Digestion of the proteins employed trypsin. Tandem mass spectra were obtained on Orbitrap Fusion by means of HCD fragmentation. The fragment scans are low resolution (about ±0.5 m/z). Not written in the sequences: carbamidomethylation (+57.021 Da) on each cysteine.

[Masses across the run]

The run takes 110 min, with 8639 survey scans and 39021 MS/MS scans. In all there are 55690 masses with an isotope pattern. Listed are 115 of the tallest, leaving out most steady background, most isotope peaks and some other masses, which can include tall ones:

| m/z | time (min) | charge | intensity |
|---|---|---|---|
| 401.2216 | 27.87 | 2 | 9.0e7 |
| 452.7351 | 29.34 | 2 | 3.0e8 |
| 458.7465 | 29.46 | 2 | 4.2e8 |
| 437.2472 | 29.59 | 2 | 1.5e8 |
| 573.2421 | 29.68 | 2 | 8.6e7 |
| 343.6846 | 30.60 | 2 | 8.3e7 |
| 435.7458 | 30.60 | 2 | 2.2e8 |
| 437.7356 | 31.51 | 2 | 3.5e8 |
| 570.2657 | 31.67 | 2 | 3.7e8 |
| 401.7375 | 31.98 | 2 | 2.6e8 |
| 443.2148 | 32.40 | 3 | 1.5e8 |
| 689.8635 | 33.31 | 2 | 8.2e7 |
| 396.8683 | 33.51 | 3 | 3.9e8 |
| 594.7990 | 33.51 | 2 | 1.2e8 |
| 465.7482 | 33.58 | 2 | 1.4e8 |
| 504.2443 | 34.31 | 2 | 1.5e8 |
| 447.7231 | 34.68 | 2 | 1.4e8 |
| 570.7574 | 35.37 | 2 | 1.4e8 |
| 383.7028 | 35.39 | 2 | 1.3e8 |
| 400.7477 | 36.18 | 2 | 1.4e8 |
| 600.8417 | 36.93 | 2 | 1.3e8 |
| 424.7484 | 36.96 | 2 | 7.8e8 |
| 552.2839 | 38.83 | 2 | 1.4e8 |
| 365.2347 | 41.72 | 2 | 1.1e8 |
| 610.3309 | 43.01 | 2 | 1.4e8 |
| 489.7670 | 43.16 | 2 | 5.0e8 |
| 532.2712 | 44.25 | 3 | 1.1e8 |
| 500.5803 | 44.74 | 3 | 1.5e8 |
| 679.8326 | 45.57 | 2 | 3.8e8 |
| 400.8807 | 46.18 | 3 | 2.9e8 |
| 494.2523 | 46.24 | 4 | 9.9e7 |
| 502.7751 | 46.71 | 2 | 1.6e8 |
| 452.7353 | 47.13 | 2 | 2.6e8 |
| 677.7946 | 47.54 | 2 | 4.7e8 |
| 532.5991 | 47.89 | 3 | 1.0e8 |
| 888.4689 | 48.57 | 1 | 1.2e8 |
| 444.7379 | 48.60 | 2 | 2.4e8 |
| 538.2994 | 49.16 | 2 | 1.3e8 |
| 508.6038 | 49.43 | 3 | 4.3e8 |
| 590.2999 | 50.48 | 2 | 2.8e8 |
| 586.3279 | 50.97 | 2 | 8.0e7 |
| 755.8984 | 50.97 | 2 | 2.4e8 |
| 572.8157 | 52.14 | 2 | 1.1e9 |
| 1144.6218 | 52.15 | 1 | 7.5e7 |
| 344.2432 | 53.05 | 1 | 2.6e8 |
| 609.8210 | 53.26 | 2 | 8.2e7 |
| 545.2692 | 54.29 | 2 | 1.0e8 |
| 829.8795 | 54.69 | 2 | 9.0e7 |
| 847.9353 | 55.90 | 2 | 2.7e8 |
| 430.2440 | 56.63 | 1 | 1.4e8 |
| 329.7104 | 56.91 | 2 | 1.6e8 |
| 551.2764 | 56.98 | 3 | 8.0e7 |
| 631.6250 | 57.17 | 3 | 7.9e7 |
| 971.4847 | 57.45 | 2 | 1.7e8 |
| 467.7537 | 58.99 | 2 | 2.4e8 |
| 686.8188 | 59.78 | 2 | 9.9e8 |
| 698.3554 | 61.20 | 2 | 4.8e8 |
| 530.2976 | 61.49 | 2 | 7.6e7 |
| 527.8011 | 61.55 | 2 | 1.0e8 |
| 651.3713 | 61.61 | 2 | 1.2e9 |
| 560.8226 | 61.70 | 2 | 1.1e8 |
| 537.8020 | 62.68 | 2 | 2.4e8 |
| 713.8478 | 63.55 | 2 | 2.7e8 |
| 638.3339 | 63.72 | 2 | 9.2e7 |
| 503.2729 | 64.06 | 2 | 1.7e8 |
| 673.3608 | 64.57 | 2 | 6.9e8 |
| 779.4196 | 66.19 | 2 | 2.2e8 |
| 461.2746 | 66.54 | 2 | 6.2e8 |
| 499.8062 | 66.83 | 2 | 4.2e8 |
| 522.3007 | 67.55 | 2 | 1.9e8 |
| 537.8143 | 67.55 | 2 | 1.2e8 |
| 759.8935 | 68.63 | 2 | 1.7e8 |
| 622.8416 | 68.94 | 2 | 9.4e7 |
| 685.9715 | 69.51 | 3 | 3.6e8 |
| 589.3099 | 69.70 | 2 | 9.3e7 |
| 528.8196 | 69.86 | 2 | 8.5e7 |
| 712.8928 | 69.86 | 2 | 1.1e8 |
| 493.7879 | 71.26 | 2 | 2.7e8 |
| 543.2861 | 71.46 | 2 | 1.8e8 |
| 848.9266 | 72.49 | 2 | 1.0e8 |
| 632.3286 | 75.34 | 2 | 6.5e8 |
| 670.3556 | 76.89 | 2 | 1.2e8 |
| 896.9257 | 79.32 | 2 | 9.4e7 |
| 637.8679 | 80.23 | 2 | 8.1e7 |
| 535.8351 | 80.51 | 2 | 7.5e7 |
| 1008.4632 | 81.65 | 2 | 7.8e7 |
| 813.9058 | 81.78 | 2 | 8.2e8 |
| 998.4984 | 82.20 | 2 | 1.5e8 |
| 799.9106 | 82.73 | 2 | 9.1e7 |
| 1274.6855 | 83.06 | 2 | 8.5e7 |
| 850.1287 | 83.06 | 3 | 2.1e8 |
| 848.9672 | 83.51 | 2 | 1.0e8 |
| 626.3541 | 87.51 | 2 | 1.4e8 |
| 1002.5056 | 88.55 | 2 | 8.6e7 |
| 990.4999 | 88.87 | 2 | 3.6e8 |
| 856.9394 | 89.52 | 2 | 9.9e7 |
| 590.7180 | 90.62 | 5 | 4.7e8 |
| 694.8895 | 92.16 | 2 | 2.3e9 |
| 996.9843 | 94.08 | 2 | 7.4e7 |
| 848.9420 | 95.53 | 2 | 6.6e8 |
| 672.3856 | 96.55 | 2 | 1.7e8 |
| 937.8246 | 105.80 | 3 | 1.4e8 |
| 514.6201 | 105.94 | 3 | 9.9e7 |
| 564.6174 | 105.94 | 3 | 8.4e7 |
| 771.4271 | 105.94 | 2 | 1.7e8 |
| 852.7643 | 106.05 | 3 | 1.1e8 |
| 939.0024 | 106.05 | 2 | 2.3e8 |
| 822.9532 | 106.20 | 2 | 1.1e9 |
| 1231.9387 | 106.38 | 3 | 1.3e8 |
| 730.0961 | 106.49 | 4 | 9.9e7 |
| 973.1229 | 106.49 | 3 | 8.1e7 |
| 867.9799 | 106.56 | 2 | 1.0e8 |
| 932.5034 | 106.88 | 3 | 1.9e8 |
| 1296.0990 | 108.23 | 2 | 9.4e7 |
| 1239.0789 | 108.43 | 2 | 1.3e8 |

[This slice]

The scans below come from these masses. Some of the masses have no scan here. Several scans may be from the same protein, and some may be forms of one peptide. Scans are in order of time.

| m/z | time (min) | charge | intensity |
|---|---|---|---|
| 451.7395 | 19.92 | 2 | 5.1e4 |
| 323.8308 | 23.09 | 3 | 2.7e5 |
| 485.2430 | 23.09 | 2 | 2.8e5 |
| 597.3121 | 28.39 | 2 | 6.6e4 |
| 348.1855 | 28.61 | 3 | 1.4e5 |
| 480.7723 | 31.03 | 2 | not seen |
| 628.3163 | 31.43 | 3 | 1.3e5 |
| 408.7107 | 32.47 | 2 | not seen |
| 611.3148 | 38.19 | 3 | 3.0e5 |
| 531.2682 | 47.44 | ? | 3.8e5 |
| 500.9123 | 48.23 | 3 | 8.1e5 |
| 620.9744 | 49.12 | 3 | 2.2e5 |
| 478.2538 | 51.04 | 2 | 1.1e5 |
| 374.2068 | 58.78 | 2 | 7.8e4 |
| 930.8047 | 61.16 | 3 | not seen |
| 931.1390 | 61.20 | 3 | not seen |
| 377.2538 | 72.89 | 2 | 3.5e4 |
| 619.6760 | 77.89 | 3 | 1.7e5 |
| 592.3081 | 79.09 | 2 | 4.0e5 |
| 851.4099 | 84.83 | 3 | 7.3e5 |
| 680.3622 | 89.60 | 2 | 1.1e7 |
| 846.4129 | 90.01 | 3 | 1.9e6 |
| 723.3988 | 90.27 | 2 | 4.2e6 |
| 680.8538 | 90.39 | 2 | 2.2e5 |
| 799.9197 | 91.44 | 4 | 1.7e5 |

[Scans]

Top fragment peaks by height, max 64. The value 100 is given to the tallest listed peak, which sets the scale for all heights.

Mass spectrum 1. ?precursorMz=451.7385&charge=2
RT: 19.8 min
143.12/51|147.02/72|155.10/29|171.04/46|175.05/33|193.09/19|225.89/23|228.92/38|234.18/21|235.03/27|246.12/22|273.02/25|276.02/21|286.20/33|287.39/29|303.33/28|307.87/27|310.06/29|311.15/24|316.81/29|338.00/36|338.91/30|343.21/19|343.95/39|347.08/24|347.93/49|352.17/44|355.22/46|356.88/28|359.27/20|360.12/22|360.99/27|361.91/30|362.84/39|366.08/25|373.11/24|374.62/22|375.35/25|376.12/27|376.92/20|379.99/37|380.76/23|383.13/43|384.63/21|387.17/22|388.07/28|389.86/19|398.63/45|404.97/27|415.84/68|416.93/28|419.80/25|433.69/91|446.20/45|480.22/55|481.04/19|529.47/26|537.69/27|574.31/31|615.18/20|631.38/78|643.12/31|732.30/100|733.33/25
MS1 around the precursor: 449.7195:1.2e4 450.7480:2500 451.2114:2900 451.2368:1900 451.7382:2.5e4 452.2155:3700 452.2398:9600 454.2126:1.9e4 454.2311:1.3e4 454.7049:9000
Putative peptide: GLTGQAEAR
Est. probability: 95%
Interpreted peaks:
  143.12 a2
  171.04 b2
  175.05 y1
  246.12 y2
  446.20 y4
  574.31 y5
  631.38 y6
  732.30 y7
  733.33 y7 iso1

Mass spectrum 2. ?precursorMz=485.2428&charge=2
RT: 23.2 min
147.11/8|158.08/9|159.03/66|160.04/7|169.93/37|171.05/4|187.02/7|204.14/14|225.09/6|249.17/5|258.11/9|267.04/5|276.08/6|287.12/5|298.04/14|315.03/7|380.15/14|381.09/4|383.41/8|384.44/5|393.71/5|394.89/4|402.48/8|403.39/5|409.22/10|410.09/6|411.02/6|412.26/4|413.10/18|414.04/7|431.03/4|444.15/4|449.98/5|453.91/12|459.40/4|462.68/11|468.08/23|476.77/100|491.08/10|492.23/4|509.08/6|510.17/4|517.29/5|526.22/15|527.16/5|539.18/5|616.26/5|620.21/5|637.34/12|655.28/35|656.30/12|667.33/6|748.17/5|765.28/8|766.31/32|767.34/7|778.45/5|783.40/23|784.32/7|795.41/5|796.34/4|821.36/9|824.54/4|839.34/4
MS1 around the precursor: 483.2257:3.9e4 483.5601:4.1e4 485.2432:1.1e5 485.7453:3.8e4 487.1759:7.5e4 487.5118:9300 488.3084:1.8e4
Putative peptide: WQELHEK
Est. probability: 95%
Interpreted peaks:
  147.11 y1
  258.11 y2-H2O
  276.08 y2
  287.12 a2
  298.04 b2-NH3
  315.03 b2
  413.10 y3
  414.04 y3 iso1
  444.15 b3
  526.22 y4
  527.16 y4 iso1
  539.18 b4-H2O
  637.34 y5-H2O
  655.28 y5
  656.30 y5 iso1
  765.28 y6-H2O
  766.31 y6-NH3
  767.34 y6-NH3 iso1
  783.40 y6
  784.32 y6 iso1

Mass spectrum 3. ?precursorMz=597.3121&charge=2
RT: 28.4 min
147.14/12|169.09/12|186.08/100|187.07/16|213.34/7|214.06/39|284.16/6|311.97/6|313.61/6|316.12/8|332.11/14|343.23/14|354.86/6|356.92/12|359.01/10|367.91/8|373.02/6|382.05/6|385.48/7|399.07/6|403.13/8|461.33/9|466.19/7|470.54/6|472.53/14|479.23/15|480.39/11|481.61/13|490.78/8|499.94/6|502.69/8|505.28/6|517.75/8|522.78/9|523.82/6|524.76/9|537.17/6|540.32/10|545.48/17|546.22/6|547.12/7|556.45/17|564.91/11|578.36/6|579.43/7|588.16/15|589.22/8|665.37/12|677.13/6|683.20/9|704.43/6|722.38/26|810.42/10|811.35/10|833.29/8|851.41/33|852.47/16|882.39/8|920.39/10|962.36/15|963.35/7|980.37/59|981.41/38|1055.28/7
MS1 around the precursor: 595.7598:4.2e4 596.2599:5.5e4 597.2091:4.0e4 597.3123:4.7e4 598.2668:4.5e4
Putative peptide: no peptide assigned

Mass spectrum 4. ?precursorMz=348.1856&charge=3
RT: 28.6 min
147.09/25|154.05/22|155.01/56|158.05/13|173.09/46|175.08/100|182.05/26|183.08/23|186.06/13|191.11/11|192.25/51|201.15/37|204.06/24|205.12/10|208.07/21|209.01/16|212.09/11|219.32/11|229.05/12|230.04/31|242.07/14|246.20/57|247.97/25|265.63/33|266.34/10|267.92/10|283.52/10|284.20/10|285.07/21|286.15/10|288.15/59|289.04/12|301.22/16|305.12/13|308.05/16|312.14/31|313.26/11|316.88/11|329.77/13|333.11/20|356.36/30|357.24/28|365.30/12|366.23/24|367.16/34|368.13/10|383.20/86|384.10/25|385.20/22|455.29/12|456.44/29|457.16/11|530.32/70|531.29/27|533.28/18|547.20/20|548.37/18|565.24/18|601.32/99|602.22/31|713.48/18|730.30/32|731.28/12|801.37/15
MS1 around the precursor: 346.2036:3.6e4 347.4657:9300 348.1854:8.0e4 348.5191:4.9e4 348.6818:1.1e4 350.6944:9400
Putative peptide: LQAEAFHAR
Est. probability: 95%
Interpreted peaks:
  158.05 y1-NH3
  175.08 y1
  192.25 y3(2+)
  201.15 y5(3+)
  242.07 b2
  246.20 y2
  265.63 y4(2+)
  301.22 y5(2+)
  383.20 y3
  384.10 y3 iso1
  530.32 y4
  531.29 y4 iso1
  601.32 y5
  602.22 y5 iso1
  730.30 y6
  731.28 y6 iso1
  801.37 y7

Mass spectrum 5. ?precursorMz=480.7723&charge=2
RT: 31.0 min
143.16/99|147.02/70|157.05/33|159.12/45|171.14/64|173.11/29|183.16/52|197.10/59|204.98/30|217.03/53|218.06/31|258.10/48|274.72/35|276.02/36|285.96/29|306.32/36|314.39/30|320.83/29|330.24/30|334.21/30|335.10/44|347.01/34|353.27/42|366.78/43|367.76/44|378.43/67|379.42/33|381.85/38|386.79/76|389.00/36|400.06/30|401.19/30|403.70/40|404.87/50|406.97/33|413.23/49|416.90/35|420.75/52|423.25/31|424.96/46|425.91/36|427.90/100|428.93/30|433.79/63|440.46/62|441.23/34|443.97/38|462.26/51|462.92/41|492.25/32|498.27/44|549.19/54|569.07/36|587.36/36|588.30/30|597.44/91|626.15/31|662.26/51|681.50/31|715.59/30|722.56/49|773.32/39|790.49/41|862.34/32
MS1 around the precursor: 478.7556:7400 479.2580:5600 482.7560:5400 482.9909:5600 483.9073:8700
Putative peptide: GLKEKEEK
Est. probability: 99%
Interpreted peaks:
  143.16 a2
  147.02 y1
  171.14 b2
  276.02 y2
  334.21 b6-H2O(2+)
  662.26 y5
  790.49 y6

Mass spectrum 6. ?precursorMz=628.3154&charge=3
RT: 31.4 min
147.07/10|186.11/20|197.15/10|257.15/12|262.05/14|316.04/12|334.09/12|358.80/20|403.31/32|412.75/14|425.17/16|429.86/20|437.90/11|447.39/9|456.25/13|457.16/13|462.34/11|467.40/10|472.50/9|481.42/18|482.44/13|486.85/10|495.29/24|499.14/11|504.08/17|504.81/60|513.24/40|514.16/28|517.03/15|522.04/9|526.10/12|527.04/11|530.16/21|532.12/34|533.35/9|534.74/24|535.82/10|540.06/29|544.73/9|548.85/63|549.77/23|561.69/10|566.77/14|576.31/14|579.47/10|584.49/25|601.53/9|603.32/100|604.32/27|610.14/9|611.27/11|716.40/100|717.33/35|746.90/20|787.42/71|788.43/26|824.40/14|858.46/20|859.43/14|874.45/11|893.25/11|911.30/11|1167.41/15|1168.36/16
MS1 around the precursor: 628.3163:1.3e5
Putative peptide: not identified

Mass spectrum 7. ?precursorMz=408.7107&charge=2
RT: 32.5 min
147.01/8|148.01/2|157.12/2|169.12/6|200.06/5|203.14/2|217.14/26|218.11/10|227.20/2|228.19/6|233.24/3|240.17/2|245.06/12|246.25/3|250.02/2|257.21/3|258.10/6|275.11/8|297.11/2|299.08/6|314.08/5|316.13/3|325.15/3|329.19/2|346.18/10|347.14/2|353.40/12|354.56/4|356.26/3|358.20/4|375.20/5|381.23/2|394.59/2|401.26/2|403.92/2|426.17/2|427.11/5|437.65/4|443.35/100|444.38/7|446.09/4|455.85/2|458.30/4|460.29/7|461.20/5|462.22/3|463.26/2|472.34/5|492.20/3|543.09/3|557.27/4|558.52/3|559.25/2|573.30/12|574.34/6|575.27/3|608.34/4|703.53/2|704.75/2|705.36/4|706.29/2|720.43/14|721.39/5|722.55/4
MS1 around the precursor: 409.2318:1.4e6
Putative peptide: unassigned

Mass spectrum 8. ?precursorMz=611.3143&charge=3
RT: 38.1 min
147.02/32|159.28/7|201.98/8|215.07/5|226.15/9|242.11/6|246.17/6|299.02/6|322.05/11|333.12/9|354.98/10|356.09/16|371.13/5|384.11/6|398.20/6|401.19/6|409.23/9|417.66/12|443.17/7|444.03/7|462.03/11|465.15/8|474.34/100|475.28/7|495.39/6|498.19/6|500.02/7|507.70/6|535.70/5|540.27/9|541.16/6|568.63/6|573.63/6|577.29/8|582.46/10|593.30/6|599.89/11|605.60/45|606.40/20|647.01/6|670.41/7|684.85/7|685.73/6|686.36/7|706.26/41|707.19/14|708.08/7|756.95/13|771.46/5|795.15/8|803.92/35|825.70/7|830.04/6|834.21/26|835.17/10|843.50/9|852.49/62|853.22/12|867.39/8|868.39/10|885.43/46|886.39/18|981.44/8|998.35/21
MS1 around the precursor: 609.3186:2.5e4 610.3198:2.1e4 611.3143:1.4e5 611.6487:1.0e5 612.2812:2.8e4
Putative peptide: M(ox)AGRPVLSGLQEEETAK
Est. probability: 50%
Interpreted peaks:
  147.02 y1
  371.13 b7(2+)
  417.66 y7(2+)
  443.17 b9(2+)
  465.15 y8-H2O(2+)
  474.34 y8(2+)
  577.29 y5
  605.60 precursor-H2O(3+)
  706.26 y6
  707.19 y6 iso1
  843.50 b16(2+)
  867.39 b9-H2O
  868.39 b9-NH3
  885.43 b9
  886.39 b9 iso1
  981.44 b10-NH3
  998.35 b10

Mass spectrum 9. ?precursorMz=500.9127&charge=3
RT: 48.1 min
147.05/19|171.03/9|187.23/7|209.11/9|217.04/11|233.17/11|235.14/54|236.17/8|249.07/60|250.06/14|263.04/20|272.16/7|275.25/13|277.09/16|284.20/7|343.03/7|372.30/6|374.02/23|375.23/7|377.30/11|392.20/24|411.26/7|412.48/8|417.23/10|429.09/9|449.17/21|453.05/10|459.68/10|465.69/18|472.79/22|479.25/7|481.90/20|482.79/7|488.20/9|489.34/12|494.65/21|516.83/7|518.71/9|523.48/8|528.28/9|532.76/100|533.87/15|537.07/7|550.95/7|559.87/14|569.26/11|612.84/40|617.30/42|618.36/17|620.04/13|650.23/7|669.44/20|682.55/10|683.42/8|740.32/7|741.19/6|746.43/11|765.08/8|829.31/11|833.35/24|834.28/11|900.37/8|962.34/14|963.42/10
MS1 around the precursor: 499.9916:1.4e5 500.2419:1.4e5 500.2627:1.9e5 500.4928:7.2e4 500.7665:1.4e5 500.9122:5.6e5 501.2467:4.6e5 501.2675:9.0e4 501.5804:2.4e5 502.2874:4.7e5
Putative peptide: EFSTMVSTTELQK
Est. probability: 50%
Interpreted peaks:
  147.05 y1
  249.07 a2
  275.25 y2
  277.09 b2
  518.71 y9(2+)
  569.26 y10(2+)
  612.84 y11(2+)

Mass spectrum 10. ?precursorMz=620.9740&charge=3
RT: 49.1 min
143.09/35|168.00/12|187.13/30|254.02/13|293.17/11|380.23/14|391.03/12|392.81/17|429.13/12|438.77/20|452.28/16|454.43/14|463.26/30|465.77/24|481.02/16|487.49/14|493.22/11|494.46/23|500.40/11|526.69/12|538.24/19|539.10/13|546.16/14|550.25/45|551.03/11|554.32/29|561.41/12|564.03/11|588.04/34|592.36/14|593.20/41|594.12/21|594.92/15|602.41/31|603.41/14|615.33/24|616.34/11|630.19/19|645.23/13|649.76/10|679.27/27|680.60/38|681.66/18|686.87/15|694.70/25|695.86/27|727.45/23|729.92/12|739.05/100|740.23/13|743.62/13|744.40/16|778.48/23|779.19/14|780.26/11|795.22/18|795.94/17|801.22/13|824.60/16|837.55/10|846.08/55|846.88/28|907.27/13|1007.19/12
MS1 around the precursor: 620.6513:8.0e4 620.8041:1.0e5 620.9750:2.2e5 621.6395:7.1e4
Putative peptide: unassigned

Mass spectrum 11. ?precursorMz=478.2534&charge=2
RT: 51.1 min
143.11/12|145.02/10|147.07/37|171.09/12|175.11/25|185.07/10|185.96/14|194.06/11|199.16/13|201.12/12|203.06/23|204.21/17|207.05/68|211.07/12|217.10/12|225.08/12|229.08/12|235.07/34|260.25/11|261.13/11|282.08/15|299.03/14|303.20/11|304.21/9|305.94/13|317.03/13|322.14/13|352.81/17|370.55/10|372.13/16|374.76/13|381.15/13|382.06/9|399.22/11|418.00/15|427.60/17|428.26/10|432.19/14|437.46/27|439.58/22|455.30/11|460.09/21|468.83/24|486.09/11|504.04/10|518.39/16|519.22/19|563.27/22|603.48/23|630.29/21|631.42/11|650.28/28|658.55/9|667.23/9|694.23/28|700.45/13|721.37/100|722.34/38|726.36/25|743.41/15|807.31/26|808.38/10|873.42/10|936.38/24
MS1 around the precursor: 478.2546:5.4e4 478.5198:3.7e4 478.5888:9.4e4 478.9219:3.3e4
Putative peptide: FSAKEAFR
Est. probability: 75%
Interpreted peaks:
  175.11 y1
  207.05 a2
  217.10 b2-H2O
  235.07 b2
  322.14 y2
  563.27 b5
  650.28 y5
  721.37 y6
  722.34 y6 iso1
  808.38 y7

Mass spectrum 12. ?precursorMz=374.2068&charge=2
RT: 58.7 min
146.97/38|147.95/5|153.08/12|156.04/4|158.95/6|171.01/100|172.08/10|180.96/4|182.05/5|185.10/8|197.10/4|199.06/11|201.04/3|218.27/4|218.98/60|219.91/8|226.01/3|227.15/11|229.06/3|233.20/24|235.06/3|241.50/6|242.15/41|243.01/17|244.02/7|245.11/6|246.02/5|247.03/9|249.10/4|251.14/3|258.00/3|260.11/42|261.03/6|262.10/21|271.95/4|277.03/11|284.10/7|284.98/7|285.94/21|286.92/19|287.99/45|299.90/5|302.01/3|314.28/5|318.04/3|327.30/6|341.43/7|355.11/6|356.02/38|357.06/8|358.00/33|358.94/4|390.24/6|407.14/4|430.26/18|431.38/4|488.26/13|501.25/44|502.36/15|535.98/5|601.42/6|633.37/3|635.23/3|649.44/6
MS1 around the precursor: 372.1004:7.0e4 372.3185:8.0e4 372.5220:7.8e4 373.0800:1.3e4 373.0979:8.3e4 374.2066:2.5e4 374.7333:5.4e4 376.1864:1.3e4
Putative peptide: MEGIGLK
Est. probability: 45%
Competing matches: AVMEGIK, 10%; DMAGLLK, 5%
The fragments do not clearly separate these candidates.
Interpreted peaks for the first candidate:
  146.97 y1
  233.20 a2
  242.15 y2-H2O
  260.11 y2
  318.04 b3
  430.26 y4
  431.38 y4 iso1
  488.26 b5

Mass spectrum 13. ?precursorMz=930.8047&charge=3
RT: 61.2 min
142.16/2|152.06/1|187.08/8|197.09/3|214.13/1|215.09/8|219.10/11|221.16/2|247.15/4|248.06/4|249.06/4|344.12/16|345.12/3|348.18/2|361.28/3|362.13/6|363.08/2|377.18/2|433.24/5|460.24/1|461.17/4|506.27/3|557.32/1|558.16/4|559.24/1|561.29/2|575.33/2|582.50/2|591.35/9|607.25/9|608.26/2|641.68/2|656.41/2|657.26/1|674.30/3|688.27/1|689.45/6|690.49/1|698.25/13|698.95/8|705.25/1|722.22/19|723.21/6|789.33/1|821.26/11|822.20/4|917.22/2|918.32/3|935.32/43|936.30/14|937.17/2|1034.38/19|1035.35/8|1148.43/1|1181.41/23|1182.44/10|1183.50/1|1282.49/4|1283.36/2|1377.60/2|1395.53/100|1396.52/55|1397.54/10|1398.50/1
Putative peptide: unidentified

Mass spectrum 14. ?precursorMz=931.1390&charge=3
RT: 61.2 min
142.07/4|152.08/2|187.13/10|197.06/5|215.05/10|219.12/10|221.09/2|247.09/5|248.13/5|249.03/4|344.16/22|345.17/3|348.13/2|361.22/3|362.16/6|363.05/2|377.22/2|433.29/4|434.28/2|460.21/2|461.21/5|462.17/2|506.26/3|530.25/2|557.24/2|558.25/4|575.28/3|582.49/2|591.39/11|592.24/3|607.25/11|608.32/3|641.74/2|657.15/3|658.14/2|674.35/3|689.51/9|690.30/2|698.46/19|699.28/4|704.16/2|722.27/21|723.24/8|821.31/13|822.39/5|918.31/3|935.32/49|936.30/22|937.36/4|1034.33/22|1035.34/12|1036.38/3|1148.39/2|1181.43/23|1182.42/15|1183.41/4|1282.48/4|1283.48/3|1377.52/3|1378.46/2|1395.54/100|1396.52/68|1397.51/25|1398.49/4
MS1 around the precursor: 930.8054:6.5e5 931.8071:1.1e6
Putative peptide: not identified

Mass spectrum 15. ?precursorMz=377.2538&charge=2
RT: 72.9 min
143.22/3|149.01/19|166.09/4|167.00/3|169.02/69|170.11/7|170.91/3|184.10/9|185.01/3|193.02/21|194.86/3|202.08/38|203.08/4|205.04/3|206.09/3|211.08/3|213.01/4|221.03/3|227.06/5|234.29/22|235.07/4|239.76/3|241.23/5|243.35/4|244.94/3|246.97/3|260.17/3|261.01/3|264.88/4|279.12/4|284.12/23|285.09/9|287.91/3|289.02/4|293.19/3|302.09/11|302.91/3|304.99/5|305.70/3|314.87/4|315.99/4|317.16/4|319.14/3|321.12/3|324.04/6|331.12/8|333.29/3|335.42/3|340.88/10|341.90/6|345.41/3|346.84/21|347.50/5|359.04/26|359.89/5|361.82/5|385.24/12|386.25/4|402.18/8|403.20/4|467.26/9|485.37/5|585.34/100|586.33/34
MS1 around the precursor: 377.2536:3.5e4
Putative peptide: no reliable match

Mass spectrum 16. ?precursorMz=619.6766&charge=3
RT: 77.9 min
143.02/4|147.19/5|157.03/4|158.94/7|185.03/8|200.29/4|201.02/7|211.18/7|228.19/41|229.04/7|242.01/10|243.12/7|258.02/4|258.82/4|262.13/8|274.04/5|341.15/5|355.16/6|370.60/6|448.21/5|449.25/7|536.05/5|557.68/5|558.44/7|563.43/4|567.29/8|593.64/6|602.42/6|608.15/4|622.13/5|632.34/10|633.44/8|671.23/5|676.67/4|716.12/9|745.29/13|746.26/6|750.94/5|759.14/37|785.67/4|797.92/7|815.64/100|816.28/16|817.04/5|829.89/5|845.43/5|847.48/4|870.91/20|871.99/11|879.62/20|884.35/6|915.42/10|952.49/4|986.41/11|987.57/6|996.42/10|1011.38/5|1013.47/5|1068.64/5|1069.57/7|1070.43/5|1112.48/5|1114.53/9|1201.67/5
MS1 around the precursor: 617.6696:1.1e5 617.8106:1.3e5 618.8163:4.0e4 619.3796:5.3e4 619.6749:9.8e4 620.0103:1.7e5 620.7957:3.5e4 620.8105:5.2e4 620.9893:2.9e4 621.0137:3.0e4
Putative peptide: VQLSGEEKAAVLALWDK
Est. probability: 99%
Interpreted peaks:
  147.19 y1
  158.94 imm(W)
  228.19 b2
  262.13 y2
  341.15 b3
  448.21 y3
  557.68 y10(2+)
  632.34 y5
  745.29 y6
  746.26 y6 iso1
  759.14 y14(2+)
  815.64 y15(2+)
  870.91 y16-NH3(2+) or y16-H2O(2+)
  879.62 y16(2+)
  915.42 y8
  986.41 y9
  987.57 y9 iso1
  996.42 b10-NH3
  1013.47 b10
  1112.48 b11
  1114.53 y10

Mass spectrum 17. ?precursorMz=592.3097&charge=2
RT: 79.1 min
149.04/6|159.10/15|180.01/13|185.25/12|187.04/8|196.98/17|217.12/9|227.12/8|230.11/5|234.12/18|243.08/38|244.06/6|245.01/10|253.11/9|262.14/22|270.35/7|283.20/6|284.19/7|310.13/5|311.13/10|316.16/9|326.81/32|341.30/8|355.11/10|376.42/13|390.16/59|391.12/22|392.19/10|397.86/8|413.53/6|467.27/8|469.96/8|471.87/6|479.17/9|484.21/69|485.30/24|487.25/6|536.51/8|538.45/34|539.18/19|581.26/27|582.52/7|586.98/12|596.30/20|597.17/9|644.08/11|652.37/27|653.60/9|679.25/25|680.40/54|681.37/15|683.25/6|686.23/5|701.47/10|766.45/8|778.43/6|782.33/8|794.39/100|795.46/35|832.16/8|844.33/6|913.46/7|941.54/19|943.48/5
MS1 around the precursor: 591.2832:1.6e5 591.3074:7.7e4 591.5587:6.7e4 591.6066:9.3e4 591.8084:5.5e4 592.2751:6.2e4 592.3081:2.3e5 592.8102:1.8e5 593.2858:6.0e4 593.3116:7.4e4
Putative peptide: unassigned

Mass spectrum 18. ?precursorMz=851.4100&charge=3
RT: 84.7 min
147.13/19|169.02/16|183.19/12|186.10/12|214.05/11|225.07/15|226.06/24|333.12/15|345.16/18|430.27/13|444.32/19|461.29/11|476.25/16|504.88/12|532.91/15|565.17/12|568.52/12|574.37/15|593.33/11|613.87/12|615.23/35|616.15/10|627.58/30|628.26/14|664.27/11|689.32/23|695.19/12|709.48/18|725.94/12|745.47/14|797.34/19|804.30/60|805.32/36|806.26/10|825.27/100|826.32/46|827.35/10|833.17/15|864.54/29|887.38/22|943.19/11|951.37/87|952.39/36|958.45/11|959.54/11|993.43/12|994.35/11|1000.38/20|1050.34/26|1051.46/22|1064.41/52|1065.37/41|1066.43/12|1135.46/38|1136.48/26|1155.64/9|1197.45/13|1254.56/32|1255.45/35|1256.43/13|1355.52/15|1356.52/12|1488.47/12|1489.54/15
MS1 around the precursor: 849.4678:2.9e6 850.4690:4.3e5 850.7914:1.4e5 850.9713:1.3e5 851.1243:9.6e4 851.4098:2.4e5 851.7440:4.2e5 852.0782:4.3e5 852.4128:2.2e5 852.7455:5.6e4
Putative peptide: SHAGFDPLPAGFGYAIM(ox)NDIQSVK isolated at M+1
Est. probability: 90%
Protein: Acetylornithine aminotransferase (argD, D6GTY0)
Interpreted peaks:
  147.13 y1
  225.07 b2
  333.12 y3
  345.16 y6(2+)
  461.29 y4
  574.37 y5
  615.23 b6
  616.15 b6 iso1
  628.26 b13(2+)
  689.32 y6
  709.48 b14(2+)
  797.34 a8
  825.27 b8
  826.32 b8 iso1
  993.43 b10
  1050.34 b11
  1051.46 b11 iso1
  1197.45 b12
  1254.56 b13

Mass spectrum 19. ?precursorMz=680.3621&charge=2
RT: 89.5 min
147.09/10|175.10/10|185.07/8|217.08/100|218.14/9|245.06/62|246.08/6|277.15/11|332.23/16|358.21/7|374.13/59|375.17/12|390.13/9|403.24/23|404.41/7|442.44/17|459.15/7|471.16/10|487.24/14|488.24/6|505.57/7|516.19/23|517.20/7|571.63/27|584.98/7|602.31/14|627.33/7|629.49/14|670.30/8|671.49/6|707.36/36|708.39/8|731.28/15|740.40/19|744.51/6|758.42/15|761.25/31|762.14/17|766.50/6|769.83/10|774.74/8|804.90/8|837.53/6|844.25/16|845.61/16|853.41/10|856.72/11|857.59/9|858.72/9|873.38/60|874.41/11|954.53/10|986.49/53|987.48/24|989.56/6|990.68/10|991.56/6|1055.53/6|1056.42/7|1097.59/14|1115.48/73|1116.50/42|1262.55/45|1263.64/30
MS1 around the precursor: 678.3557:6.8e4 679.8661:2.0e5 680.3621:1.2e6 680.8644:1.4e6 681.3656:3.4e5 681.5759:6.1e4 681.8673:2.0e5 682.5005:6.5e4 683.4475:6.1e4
Putative peptide: PFELDELLANAK
Est. probability: 90%
Competing matches: EDEKGNTVIVGAK, 5%
The fragments do not clearly separate these candidates.
Protein: fructose-bisphosphate aldolase (HMPREF0389_00042, D6GR38)
Interpreted peaks for the first candidate:
  147.09 y1
  217.08 a2
  218.14 y2
  245.06 b2
  332.23 y3
  374.13 b3
  375.17 b3 iso1
  403.24 y4
  404.41 y4 iso1
  459.15 a4
  487.24 b4
  488.24 b4 iso1
  516.19 y5
  517.20 y5 iso1
  602.31 b5
  629.49 y6
  731.28 b6
  740.40 y7-H2O
  758.42 y7
  844.25 b7
  873.38 y8
  874.41 y8 iso1
  986.49 y9
  987.48 y9 iso1
  1097.59 y10-H2O
  1115.48 y10
  1116.50 y10 iso1
  1262.55 y11
  1263.64 y11 iso1

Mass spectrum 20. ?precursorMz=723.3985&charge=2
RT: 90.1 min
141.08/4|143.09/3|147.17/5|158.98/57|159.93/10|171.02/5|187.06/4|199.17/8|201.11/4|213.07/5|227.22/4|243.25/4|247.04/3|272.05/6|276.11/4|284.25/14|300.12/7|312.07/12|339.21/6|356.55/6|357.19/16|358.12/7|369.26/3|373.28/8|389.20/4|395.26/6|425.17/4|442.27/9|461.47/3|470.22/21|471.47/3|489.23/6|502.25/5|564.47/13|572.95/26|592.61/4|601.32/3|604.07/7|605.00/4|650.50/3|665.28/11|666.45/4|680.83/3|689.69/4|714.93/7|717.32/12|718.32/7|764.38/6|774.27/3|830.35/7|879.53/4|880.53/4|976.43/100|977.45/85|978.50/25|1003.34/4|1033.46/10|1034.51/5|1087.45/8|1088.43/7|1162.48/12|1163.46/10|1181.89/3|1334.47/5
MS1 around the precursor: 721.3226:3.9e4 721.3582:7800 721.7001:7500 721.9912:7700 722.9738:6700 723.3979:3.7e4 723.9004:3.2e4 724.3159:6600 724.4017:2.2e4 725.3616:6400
Putative peptide: LVSLCKCDPILK
Est. probability: 55%
Interpreted peaks:
  147.17 y1
  213.07 b2
  272.05 a3
  300.12 b3
  395.26 b4-H2O
  470.22 y4
  976.43 b8
  1033.46 y8
  1034.51 y8 iso1

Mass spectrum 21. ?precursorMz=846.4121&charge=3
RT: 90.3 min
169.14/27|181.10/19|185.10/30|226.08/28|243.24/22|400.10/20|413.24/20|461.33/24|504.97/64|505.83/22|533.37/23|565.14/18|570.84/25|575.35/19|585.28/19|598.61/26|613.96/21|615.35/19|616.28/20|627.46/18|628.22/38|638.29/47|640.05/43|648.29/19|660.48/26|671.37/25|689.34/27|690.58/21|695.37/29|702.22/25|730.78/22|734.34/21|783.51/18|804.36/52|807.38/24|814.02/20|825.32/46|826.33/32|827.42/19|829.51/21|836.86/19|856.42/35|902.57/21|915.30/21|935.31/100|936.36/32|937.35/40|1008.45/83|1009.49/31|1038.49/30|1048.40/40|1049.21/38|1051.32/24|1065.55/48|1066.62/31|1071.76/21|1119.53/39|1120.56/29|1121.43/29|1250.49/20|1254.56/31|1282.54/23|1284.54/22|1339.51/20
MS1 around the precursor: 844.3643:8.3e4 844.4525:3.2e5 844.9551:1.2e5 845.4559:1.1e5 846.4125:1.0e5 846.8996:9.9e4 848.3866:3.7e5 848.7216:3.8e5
Putative peptide: unknown

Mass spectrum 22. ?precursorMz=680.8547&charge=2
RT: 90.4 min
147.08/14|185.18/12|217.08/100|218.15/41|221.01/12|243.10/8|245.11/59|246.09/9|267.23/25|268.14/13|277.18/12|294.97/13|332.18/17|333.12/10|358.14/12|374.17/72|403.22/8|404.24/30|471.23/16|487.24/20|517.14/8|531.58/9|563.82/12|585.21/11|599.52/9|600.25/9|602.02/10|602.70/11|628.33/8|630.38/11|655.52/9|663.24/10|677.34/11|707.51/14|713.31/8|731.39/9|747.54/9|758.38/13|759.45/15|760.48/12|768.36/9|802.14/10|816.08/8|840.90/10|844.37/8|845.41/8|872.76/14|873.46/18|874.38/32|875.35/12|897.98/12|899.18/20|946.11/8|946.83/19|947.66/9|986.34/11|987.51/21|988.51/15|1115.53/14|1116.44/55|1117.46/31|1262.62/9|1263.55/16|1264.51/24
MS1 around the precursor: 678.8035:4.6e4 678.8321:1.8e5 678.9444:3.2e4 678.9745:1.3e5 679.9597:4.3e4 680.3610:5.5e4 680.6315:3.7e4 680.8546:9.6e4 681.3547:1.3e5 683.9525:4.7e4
Putative peptide: EDEKGN(deam)TVIVGAK
Est. probability: 35%
Interpreted peaks:
  147.08 y1
  217.08 a2
  245.11 b2
  374.17 y4 or b3
  487.24 y5
  874.38 b8
  875.35 b8 iso1
  987.51 y10 or b9
  1116.44 y11
  1117.46 y11 iso1

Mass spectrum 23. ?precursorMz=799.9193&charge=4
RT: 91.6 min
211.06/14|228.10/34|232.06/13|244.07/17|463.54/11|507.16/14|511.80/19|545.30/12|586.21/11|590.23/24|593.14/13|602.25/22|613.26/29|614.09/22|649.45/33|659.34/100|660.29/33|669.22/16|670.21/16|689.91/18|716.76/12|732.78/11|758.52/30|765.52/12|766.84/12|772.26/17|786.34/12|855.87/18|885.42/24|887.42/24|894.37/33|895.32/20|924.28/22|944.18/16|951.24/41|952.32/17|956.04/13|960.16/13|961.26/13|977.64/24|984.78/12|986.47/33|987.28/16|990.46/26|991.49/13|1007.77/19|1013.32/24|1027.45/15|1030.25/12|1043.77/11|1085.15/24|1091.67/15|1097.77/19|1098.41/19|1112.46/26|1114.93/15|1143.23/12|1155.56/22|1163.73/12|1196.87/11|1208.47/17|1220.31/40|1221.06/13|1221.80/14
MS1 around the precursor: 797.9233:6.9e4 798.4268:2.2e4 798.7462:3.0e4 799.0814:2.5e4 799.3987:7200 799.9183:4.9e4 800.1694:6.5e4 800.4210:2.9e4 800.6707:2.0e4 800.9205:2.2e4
Against scan 16, this peptide measures about 1339.64 Da heavier. Recurring here: scan 16's b2, b10 and b11.
Putative peptide: VQLSGEEKAAVLALWDKVNEEEVGGEALGR
Est. probability: 99%
Interpreted peaks:
  211.06 b2-NH3
  228.10 b2
  232.06 y2
  507.16 b10(2+)
  545.30 y5
  602.25 y6
  613.26 b12(2+)
  659.34 y7
  660.29 y7 iso1
  758.52 y8
  855.87 b16(2+)
  887.42 y9
  894.37 y16(2+)
  951.24 y17(2+)
  986.47 y18(2+)
  1013.32 b10
  1112.46 b11
  1155.56 b21(2+)
  1163.73 y22(2+)
  1220.31 b22(2+)

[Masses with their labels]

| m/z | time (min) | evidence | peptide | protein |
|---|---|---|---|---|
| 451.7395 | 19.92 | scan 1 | GLTGQAEAR | - |
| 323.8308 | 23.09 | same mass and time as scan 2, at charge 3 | WQELHEK | - |
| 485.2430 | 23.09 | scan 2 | WQELHEK | - |
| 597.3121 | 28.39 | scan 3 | unknown | - |
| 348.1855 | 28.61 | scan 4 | LQAEAFHAR | - |
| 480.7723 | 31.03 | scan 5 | GLKEKEEK | - |
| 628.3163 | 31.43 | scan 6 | unknown | - |
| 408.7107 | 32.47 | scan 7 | unknown | - |
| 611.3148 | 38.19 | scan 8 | M(ox)AGRPVLSGLQEEETAK (uncertain) | - |
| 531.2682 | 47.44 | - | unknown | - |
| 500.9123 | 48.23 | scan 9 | EFSTMVSTTELQK (only a guess) | - |
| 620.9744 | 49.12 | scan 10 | unknown | - |
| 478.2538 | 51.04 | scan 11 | FSAKEAFR (uncertain) | - |
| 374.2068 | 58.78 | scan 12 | MEGIGLK (only a guess) | - |
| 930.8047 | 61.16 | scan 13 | unknown | - |
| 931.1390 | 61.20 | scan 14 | unknown | - |
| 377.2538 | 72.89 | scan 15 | unknown | - |
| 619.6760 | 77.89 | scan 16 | VQLSGEEKAAVLALWDK | - |
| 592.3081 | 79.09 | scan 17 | unknown | - |
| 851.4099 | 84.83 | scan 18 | SHAGFDPLPAGFGYAIM(ox)NDIQSVK isolated at M+1 | argD |
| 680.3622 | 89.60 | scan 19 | PFELDELLANAK | fructose-bisphosphate aldolase (D6GR38) |
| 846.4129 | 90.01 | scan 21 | unknown | - |
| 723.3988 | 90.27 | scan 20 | LVSLCKCDPILK (uncertain) | - |
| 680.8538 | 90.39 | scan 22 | EDEKGN(deam)TVIVGAK (only a guess) | - |
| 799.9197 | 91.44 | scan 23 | VQLSGEEKAAVLALWDKVNEEEVGGEALGR | - |